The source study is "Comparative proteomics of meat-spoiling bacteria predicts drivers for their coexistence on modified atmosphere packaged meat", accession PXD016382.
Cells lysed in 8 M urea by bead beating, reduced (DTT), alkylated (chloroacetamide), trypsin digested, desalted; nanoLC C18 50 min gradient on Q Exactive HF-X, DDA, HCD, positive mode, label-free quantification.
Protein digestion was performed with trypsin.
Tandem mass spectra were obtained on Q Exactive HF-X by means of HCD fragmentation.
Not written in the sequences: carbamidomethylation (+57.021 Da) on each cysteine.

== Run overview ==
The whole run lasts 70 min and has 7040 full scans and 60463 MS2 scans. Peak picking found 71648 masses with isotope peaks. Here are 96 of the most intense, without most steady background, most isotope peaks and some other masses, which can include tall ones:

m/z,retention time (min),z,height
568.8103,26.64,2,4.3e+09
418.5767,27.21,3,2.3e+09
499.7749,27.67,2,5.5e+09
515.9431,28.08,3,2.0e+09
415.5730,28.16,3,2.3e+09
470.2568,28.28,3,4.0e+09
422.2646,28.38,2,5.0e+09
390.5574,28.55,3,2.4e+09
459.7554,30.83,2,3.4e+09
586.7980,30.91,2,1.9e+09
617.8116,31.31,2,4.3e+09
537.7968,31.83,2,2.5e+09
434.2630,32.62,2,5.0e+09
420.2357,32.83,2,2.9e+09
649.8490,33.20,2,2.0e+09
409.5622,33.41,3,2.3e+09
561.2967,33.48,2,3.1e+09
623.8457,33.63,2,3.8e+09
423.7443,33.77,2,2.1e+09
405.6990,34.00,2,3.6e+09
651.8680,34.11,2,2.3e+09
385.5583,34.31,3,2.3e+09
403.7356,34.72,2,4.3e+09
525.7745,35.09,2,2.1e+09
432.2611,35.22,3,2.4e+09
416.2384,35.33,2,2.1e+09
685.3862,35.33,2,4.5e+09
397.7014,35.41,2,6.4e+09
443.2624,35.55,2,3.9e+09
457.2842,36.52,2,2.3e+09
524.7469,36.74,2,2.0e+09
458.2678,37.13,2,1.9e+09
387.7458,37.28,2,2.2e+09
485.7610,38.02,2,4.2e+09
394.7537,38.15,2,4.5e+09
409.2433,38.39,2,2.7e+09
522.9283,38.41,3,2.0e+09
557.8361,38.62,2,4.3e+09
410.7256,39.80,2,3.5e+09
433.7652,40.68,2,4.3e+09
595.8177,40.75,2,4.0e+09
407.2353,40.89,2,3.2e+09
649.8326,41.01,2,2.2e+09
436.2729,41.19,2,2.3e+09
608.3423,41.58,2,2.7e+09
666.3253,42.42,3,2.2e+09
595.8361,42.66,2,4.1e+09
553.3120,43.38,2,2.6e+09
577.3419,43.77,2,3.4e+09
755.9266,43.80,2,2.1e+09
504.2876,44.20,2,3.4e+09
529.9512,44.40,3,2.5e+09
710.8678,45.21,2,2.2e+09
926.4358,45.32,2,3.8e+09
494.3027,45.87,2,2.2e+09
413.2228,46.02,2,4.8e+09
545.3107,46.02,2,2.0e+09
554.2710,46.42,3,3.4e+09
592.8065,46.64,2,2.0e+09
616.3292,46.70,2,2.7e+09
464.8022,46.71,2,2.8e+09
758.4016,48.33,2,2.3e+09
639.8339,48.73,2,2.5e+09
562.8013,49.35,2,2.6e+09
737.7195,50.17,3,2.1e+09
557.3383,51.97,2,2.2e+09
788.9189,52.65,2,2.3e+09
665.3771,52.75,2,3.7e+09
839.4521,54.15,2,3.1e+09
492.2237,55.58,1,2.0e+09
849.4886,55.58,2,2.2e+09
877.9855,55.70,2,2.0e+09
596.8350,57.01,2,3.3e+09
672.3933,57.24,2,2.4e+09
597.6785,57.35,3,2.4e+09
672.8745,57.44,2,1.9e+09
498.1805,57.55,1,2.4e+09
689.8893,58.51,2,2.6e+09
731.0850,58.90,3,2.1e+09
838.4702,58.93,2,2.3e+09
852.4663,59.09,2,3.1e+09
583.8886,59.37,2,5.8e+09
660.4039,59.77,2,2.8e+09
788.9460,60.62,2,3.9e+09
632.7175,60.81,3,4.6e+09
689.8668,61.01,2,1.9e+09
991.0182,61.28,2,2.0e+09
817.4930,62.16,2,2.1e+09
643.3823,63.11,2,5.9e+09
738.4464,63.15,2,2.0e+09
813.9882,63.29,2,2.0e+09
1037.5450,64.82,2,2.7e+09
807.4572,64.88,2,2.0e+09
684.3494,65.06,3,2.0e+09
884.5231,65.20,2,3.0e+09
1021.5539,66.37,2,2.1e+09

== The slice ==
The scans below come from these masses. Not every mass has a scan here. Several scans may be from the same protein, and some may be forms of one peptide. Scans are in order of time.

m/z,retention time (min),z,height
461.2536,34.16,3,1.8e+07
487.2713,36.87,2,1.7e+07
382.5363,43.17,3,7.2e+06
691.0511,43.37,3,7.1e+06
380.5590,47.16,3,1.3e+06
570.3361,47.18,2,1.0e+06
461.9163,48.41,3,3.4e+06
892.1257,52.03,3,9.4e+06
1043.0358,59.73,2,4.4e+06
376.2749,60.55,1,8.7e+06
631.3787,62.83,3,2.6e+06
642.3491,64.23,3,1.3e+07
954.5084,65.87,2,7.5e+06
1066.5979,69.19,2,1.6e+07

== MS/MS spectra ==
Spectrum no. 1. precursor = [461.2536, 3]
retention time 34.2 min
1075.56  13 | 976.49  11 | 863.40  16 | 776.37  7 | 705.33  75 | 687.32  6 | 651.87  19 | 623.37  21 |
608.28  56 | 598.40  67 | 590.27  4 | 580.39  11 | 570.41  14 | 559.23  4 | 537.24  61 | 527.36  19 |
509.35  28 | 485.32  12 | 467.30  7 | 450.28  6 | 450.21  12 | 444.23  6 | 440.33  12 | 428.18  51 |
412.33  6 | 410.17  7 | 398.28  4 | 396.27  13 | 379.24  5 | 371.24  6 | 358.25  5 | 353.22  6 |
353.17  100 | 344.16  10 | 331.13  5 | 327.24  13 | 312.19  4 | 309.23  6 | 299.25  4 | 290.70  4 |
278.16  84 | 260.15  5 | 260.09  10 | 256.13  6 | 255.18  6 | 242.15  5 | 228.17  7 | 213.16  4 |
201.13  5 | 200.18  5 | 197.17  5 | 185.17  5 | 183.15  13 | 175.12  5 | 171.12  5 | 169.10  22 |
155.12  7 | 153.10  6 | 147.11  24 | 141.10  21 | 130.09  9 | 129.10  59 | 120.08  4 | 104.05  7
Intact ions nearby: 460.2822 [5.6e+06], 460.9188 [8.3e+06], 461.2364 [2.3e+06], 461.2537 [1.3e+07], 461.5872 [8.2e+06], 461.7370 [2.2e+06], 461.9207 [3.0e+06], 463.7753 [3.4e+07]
Marked peaks: none
Likeliest peptide: none found

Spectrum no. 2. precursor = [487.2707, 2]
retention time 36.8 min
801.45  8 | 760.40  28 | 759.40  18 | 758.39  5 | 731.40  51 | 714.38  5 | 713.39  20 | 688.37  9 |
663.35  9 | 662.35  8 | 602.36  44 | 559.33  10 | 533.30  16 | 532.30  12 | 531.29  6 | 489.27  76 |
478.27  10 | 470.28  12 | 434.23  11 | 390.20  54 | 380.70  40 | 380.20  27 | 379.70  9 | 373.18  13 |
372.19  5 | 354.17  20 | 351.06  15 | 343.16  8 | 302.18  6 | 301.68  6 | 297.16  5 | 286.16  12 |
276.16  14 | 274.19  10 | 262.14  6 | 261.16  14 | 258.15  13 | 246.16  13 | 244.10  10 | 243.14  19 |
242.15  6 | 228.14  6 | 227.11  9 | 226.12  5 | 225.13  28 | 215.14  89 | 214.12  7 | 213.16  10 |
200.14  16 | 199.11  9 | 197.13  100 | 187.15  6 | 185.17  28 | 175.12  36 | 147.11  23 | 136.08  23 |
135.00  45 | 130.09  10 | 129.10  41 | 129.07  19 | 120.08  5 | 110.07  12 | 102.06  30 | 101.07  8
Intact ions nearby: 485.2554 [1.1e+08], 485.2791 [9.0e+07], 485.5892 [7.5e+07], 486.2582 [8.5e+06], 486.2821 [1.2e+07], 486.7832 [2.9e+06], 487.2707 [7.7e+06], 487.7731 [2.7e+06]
Marked peaks: y1+ +K (147.11); y2+ +E (276.16); y3+ +N (390.20); y4+ +V (489.27); y5+ +I (602.36); y6+ +E (731.40); b2+ +EI (243.14); b3+ +E (372.19); y1-H2O+ (129.10); y1-NH3+ (130.09); y2-H2O+ (258.15); y3-NH3+ (373.18); y6-H2O+ (713.39); b2-H2O+ (225.13); b3-H2O+ (354.17); a1+ (102.06); a2+ (215.14); internal-IV-CO (185.17); internal-IV (213.16); internal-VN (214.12); internal-NE (244.10); internal-VNE (343.16)
Likeliest peptide: EIEIVNEK, 98%
From: DNA repair protein RecN (recN, A0A1D2LNW0)

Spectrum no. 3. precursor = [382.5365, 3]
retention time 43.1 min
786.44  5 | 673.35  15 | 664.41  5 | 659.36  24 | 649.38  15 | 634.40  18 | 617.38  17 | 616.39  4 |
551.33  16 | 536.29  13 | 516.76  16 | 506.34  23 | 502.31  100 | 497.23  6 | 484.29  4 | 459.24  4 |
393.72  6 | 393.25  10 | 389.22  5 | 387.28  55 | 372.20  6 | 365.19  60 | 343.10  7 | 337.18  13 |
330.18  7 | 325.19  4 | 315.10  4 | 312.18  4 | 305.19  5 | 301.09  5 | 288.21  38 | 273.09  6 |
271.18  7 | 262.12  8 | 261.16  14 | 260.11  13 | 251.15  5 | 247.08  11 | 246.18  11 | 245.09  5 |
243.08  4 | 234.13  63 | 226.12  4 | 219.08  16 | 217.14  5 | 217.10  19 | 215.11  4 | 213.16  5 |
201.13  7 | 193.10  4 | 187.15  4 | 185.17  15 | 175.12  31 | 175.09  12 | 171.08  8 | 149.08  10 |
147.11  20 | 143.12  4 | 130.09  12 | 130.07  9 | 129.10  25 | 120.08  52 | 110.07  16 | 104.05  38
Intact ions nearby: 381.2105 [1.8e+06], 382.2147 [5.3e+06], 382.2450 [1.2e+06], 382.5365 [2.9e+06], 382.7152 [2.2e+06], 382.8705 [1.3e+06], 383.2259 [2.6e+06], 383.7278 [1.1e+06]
Marked peaks: y1+ +K (147.11); y2+ +N (261.16); y3+ +Q (389.22); y4+ +F (536.29); y5+ +H (673.35); y5++ (337.18); y6+ +L (786.44); y6++ (393.72); y7++ +M (459.24); y8++ +D (516.76); y1-H2O+ (129.10); y1-NH3+ (130.09); y3-NH3+ (372.20); a2+ (201.13); internal-DMLH (497.23); imm M (104.05); imm H (110.07); imm F (120.08)
Likeliest peptide: IDMLHFQNK, 99%
From: DNA repair protein RecN (recN, A0A1D2LNW0)

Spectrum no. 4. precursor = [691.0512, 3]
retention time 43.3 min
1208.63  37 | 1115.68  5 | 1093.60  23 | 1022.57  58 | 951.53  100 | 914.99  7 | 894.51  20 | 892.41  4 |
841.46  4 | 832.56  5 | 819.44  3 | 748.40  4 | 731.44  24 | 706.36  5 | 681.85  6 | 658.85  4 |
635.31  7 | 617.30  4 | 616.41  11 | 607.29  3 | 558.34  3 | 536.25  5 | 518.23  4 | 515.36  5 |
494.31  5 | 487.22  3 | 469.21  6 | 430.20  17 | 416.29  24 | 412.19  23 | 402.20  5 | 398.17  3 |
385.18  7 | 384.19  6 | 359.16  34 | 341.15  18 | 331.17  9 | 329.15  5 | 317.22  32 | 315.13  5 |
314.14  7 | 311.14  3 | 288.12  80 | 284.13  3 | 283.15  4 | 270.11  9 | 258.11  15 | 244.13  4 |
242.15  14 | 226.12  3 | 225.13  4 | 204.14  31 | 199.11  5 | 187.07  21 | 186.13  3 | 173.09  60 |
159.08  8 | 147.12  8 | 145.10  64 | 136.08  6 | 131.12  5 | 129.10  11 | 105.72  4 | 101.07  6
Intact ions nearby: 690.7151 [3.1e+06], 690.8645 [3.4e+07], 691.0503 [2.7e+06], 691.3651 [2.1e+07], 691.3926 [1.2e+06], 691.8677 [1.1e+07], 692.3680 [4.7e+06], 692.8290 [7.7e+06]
Marked peaks: y1+ +K (147.12); y4+ +PLH (494.31); y10+ (1115.68); y10++ (558.34); y15++ (841.46); y16++ +F (914.99); b2+ +IQ (242.15); y1-H2O+ (129.10); b2-NH3+ (225.13); imm Q (101.07); imm Y (136.08)
Likeliest peptide: IQFYTSTNPGEPLKPLHK with an M+1 precursor, 75%
From: DNA repair protein RecN (recN, A0A1D2LNW0), if the peptide is right

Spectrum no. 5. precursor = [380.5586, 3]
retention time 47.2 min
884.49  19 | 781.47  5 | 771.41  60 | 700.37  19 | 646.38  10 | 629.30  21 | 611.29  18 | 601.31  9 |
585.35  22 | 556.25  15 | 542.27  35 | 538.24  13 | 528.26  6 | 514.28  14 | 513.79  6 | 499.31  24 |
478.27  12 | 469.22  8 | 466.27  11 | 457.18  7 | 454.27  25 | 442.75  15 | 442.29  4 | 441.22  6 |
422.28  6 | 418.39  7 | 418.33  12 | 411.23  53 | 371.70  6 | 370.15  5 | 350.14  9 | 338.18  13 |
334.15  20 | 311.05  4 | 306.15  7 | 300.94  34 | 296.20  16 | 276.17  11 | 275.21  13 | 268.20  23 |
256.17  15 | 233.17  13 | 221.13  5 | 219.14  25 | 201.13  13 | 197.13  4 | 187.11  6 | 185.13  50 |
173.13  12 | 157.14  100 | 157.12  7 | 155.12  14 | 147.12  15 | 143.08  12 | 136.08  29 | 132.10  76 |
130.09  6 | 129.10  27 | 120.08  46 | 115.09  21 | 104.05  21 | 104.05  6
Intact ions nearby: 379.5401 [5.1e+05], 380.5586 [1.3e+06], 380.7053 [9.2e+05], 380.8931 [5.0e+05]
Marked peaks: y1+ +K (147.12); y2+ +K (275.21); y3+ +F (422.28); y4+ +Y (585.35); y5+ +D (700.37); y6+ +A (771.41); y7+ +L (884.49); y7++ (442.75); y8++ +A (478.27); y9++ +A (513.79); b2+ +LA (185.13); b3+ +A (256.17); y1-H2O+ (129.10); y1-NH3+ (130.09); a2+ (157.14); internal-ADY (350.14); imm F (120.08); imm Y (136.08)
Likeliest peptide: LAALADYFKK, 99%
From: DNA-binding protein (BTBSAS_30092, A0A291KE66)

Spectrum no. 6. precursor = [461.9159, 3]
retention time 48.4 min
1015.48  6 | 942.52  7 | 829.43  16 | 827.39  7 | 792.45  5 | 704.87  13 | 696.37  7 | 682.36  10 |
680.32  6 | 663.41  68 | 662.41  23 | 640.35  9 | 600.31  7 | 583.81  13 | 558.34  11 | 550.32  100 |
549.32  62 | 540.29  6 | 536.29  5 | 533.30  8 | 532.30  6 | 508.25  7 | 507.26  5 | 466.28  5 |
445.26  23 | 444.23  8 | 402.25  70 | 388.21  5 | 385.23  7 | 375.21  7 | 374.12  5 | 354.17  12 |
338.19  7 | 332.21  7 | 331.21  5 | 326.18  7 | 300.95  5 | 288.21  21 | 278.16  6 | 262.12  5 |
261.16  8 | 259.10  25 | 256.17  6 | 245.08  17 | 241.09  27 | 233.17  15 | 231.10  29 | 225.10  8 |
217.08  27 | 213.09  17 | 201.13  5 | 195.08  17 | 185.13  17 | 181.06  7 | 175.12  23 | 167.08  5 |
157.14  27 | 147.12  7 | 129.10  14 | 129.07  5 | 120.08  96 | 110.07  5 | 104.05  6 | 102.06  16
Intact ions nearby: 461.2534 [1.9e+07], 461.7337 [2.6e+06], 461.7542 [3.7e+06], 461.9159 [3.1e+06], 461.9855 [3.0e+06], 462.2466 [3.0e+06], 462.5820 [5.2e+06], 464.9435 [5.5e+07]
Compared with scan 5, the neutral mass is about 244.07 Da heavier. The peaks in common include that scan's b2+ and b3+. Shifted by that mass, divided by the ion's charge: that scan's y6+ to 1015.48 (y8+ here), y8++ to 600.31 (y10++ here).
Marked peaks: y8+ (1015.48); y8++ (508.25); y10++ +AL (600.31); b2+ +LA (185.13); b3+ +A (256.17); y2-H2O+ (245.08); a2+ (157.14); imm E (102.06); imm F (120.08)
Likeliest peptide: LAALADYFKKDE, 90%
From: DNA-binding protein (BTBSAS_30092, A0A291KE66)
Probably mixed in: MKDSAFFINVGR, 3+, precursor 462.25. Ions: y1+ (175.12); y3+ (331.21); y4+ (445.26); y5+ (558.34); b6+ (680.32)

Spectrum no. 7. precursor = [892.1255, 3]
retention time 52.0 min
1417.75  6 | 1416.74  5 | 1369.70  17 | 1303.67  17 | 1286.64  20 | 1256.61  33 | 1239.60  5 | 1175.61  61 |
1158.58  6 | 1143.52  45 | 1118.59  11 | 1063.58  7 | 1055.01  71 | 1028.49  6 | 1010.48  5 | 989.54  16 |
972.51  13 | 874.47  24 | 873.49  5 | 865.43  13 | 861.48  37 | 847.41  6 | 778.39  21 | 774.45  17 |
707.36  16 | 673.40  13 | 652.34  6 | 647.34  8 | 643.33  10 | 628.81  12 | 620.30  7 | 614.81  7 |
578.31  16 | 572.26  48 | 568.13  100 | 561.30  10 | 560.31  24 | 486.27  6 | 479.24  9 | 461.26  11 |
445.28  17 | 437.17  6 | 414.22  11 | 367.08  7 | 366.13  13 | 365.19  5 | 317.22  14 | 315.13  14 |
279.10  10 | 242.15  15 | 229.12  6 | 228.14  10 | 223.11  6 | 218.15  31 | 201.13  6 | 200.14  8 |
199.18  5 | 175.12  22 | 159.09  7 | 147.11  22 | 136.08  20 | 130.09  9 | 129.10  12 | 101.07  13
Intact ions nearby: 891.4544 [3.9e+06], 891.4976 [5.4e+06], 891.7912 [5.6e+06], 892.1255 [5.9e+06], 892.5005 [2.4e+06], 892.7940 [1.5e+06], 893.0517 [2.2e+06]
Marked peaks: y1+ +K (147.11); y2+ +A (218.15); y3+ +V (317.22); y4+ +Q (445.28); y5+ +D (560.31); y6+ +L (673.40); y7+ +T (774.45); y8+ +S (861.48); y9+ +Q (989.54); y10+ +E (1118.59); y11+ +G (1175.61); y12+ +Q (1303.67); y12++ (652.34); y13+ +L (1416.74); b2+ +IN (228.14); b3+ +H (365.19); b4+ +N (479.24); b5+ +V (578.31); b6+ +E (707.36); b7+ +A (778.39); b8+ +S (865.43); b9+ +Y (1028.49); b10+ +D (1143.52); b10++ (572.26); b11+ +L (1256.61); b11++ (628.81); b12+ +L (1369.70); y1-H2O+ (129.10); y1-NH3+ (130.09); y2-NH3+ (201.13); y9-NH3+ (972.51); y9-H2O++ (486.27); y11-NH3+ (1158.58); y12-NH3+ (1286.64); y12-H2O++ (643.33); b9-H2O+ (1010.48); b11-NH3++ (620.30); a2+ (200.14); internal-VE (229.12); internal-LQ (242.15); internal-YD (279.10); internal-QGE (315.13); internal-SYD (366.13); internal-ASYD (437.17); imm Q (101.07); imm Y (136.08); y13+ isotope (1417.75)
Likeliest peptide: INHNVEASYDLLQGEQSTLDQVAK with an M+2 precursor, 99%
From: DNA repair protein RecN (recN, A0A1D2LNW0)

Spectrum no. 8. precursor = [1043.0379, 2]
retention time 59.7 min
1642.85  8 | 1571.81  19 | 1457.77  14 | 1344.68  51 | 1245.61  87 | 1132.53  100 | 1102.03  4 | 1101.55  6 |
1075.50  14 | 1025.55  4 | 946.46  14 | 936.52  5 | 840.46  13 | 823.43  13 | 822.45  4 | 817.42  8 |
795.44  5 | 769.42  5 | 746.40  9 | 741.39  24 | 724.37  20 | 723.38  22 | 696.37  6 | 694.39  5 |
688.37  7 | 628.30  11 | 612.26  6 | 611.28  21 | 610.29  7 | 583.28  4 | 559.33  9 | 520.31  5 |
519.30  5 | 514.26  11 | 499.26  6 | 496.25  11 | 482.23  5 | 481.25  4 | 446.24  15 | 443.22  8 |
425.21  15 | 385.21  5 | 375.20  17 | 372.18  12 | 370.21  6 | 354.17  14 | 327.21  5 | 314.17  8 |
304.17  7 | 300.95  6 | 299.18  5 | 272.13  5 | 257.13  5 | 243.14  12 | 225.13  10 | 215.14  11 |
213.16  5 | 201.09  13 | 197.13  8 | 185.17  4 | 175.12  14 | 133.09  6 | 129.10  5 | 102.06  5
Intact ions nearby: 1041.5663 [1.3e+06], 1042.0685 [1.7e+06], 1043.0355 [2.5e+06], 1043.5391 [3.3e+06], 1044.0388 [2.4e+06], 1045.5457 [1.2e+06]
Marked peaks: y1+ +R (175.12); y2+ +E (304.17); y3+ +A (375.20); y4+ +A (446.24); y5+ +L (559.33); y6+ +E (688.37); y7+ +E (817.42); y8+ +E (946.46); y9+ +E (1075.50); y10+ +G (1132.53); y11+ +L (1245.61); y12+ +V (1344.68); y13+ +L (1457.77); y14+ +N (1571.81); y15+ +A (1642.85); b2+ +EL (243.14); b3+ +E (372.18); b4+ +A (443.22); b5+ +A (514.26); b6+ +N (628.30); b7+ +L (741.39); b8+ +V (840.46); b2-H2O+ (225.13); b3-H2O+ (354.17); b4-H2O+ (425.21); b5-H2O+ (496.25); b6-H2O+ (610.29); b6-NH3+ (611.28); b7-H2O+ (723.38); b7-NH3+ (724.37); b8-H2O+ (822.45); b8-NH3+ (823.43); b9-NH3+ (936.52); a1+ (102.06); a2+ (215.14); internal-LV-CO (185.17); internal-EA (201.09); internal-LV (213.16); internal-AAN (257.13); internal-EAA (272.13); internal-ANL (299.18); internal-LEA (314.17); internal-NLV (327.21); internal-AANL (370.21); internal-LEAA (385.21)
Likeliest peptide: ELEAANLVLGEEEELAAER, 99%
From: DNA repair protein RecN (recN, A0A1D2LNW0)

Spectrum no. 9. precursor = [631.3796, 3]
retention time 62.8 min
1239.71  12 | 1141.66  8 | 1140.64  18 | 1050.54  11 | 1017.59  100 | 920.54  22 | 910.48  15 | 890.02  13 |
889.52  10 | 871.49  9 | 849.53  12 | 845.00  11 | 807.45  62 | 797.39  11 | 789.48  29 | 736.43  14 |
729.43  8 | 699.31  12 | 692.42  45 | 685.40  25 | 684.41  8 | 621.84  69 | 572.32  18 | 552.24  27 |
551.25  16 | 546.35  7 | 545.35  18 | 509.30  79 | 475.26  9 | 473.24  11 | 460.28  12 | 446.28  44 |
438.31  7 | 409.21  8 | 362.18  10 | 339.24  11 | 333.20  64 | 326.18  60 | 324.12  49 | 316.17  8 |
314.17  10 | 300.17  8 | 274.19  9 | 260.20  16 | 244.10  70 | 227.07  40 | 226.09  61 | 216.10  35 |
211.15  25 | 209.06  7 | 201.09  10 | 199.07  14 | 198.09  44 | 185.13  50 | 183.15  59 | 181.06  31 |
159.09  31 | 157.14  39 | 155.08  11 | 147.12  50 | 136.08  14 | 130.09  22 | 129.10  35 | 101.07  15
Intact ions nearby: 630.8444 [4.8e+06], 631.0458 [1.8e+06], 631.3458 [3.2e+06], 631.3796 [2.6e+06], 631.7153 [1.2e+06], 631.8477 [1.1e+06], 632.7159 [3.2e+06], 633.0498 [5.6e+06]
Marked peaks: y1+ +K (147.12); y2+ +L (260.20); y4+ +AE (460.28); y6+ +LY (736.43); y7+ +L (849.53); y9+ +YQ (1140.64); y10+ +V (1239.71); y11++ +K (684.41); y13++ +PL (789.48); y15++ +AE (889.52); b2+ +IA (185.13); b3+ +E (314.17); y1-H2O+ (129.10); y1-NH3+ (130.09); y14-H2O++ (845.00); b14-H2O++ (807.45); a2+ (157.14); internal-PLK (339.24); internal-PLKV (438.31); imm Q (101.07); imm Y (136.08); y15++ isotope (890.02)
Likeliest peptide: IAEPLKVYQLLYAELK with an M+1 precursor, 99%
From: DNA repair protein RecN (recN, A0A1D2LNW0)

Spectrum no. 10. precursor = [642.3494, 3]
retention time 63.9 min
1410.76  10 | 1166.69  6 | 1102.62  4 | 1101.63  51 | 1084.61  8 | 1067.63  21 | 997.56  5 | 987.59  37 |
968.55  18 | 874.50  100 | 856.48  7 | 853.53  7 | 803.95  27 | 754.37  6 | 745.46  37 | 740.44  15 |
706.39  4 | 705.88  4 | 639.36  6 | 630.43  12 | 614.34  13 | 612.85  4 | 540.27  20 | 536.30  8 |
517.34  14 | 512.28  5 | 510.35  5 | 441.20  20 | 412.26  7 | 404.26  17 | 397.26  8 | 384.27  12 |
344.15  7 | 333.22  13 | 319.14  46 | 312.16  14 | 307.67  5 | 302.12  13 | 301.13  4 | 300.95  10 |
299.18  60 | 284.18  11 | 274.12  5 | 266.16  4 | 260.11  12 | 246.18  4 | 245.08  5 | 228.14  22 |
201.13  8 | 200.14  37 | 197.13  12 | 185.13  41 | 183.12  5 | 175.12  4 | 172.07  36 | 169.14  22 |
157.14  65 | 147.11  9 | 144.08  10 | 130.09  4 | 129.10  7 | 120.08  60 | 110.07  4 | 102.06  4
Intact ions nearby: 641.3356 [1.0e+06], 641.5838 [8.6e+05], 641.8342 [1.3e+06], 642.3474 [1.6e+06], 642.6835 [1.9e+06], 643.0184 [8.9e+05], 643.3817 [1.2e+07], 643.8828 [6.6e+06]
Marked peaks: y1+ +K (147.11); y2+ +H (284.18); y3+ +L (397.26); y4+ +I (510.35); y6+ +TE (740.44); y7+ +L (853.53); y8+ +D (968.55); y9+ +V (1067.63); y10+ +V (1166.69); y12+ +DE (1410.76); y12++ (705.88); y14++ +PV (803.95); y14+++ (536.30); b2+ +NG (172.07); b3+ +F (319.14); y1-H2O+ (129.10); y1-NH3+ (130.09); y2-H2O+ (266.16); y11-H2O++ (639.36); b3-H2O+ (301.13); b3-NH3+ (302.12); a2+ (144.08); internal-PVD (312.16); internal-VDE (344.15); internal-PVDE (441.20); internal-PVDEV (540.27); imm E (102.06); imm H (110.07); imm F (120.08); y12++ isotope (706.39)
Likeliest peptide: NGFPVDEVVDLTEILHK, 99%
From: DNA-binding protein (BTBSAS_30092, A0A291KE66)

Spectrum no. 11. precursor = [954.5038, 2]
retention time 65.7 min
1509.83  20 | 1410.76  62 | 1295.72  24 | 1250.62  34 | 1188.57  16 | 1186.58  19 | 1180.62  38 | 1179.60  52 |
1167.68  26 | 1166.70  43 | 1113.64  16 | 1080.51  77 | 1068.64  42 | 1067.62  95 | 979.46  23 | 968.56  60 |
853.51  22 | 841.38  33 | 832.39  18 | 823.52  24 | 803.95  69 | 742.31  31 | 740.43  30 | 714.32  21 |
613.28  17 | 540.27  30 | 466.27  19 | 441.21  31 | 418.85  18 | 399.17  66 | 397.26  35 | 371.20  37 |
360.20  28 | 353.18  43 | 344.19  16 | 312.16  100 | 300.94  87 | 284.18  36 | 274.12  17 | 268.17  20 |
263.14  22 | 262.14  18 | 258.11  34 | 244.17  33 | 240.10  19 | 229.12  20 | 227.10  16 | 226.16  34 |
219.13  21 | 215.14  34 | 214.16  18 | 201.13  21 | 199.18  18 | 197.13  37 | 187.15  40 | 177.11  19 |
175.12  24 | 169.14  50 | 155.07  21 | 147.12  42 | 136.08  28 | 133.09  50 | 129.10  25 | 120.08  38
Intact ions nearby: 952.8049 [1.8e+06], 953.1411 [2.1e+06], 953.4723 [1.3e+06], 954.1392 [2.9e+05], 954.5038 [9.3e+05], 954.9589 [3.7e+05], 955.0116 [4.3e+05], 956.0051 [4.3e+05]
Against scan 10, the neutral mass is about 17.03 Da lighter. Shared peaks include that scan's y3+, y6+, y7+, y8+, y9+, y10+, y12+ and y14++.
Marked peaks: y1+ +K (147.12); y2+ +H (284.18); y3+ +L (397.26); y6+ +TEI (740.43); y7+ +L (853.51); y8+ +D (968.56); y9+ +V (1067.62); y10+ +V (1166.70); y11+ +E (1295.72); y12+ +D (1410.76); y13+ +V (1509.83); y14++ +P (803.95); b4+ (399.17); b6+ +VD (613.28); b7+ +E (742.31); b8+ +V (841.38); y1-H2O+ (129.10); a3+ (274.12); a7+ (714.32); internal-PVD (312.16); internal-LTE (344.19); internal-PVDE (441.21); internal-PVDEV (540.27); imm F (120.08)
Likeliest peptide: N[Ammonia-loss]GFPVDEVVDLTEILHK, 70%
From: DNA-binding protein (BTBSAS_30092, A0A291KE66), if the peptide is right

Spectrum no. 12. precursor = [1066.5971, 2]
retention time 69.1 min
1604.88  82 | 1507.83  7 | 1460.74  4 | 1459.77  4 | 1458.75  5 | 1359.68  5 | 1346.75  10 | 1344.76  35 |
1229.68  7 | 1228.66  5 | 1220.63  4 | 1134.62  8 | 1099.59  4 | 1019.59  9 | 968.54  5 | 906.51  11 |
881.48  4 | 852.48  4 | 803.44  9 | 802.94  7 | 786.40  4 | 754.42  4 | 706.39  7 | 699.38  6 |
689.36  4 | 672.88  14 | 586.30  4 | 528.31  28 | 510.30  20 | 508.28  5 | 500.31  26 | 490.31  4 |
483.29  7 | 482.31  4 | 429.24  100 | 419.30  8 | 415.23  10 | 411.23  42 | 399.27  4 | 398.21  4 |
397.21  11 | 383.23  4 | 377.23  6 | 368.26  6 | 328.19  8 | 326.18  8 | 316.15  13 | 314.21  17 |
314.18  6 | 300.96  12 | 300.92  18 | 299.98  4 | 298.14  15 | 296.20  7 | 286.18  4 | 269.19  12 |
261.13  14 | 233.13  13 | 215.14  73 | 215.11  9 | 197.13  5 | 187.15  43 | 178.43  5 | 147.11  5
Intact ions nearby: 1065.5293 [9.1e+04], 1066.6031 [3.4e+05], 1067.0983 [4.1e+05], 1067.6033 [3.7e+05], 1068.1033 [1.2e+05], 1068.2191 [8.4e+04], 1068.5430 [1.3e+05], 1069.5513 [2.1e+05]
Marked peaks: y1+ +K (147.11); y3+ +MV (377.23); y4+ +I (490.31); y6+ +SE (706.39); y8+ +SI (906.51); y9+ +I (1019.59); y9++ (510.30); y10+ +D (1134.62); y12+ +PL (1344.76); y12++ (672.88); y13+ +Y (1507.83); y13++ (754.42); y14+ +P (1604.88); y14++ (802.94); y15++ +V (852.48); b2+ +TL (215.14); b3+ +V (314.21); b4+ +D (429.24); b5+ +V (528.31); y6-NH3+ (689.36); y11-H2O+ (1229.68); b2-H2O+ (197.13); b3-H2O+ (296.20); b4-H2O+ (411.23); a2+ (187.15); a5+ (500.31); internal-VD (215.11); internal-PY-CO (233.13); internal-PY (261.13); internal-DIS-H2O (298.14); internal-VDV (314.18); internal-DIS (316.15); internal-PLD (326.18); internal-LVD (328.19); internal-PYPLDI (699.38); y14++ isotope (803.44)
Likeliest peptide: TLVDVPYPLDISISEIMVK, 99%
From: DNA-binding protein (BTBSAS_30092, A0A291KE66)

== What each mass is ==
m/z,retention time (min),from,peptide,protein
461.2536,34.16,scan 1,unlabelled,-
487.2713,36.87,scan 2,EIEIVNEK,recN
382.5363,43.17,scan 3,IDMLHFQNK,recN
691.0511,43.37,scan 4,IQFYTSTNPGEPLKPLHK with an M+1 precursor (uncertain),"recN, if the peptide is right"
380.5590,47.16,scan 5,LAALADYFKK,DNA-binding protein (A0A291KE66)
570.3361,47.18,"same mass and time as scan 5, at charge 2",LAALADYFKK,DNA-binding protein (A0A291KE66)
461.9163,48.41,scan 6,LAALADYFKKDE,DNA-binding protein (A0A291KE66)
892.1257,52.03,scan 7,INHNVEASYDLLQGEQSTLDQVAK with an M+2 precursor,recN
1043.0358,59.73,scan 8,ELEAANLVLGEEEELAAER,recN
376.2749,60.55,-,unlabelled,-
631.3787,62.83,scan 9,IAEPLKVYQLLYAELK with an M+1 precursor,recN
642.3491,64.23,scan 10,NGFPVDEVVDLTEILHK,DNA-binding protein (A0A291KE66)
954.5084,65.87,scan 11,N[Ammonia-loss]GFPVDEVVDLTEILHK (uncertain),"DNA-binding protein (A0A291KE66), if the peptide is right"
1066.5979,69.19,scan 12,TLVDVPYPLDISISEIMVK,DNA-binding protein (A0A291KE66)

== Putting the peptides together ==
- Scans 2, 3, 7, 8 and 9: 5 peptides of DNA repair protein RecN (recN, A0A1D2LNW0). These scans cover residues 155-170, 190-217, 226-249 and 350-357 of its 560 residues. Scan 4 may belong here too.
- Scans 5, 6, 10 and 12: 4 peptides of DNA-binding protein (BTBSAS_30092, A0A291KE66). These scans cover residues 14-30, 71-89 and 168-179 of its 179 residues. Scan 11 may belong here too.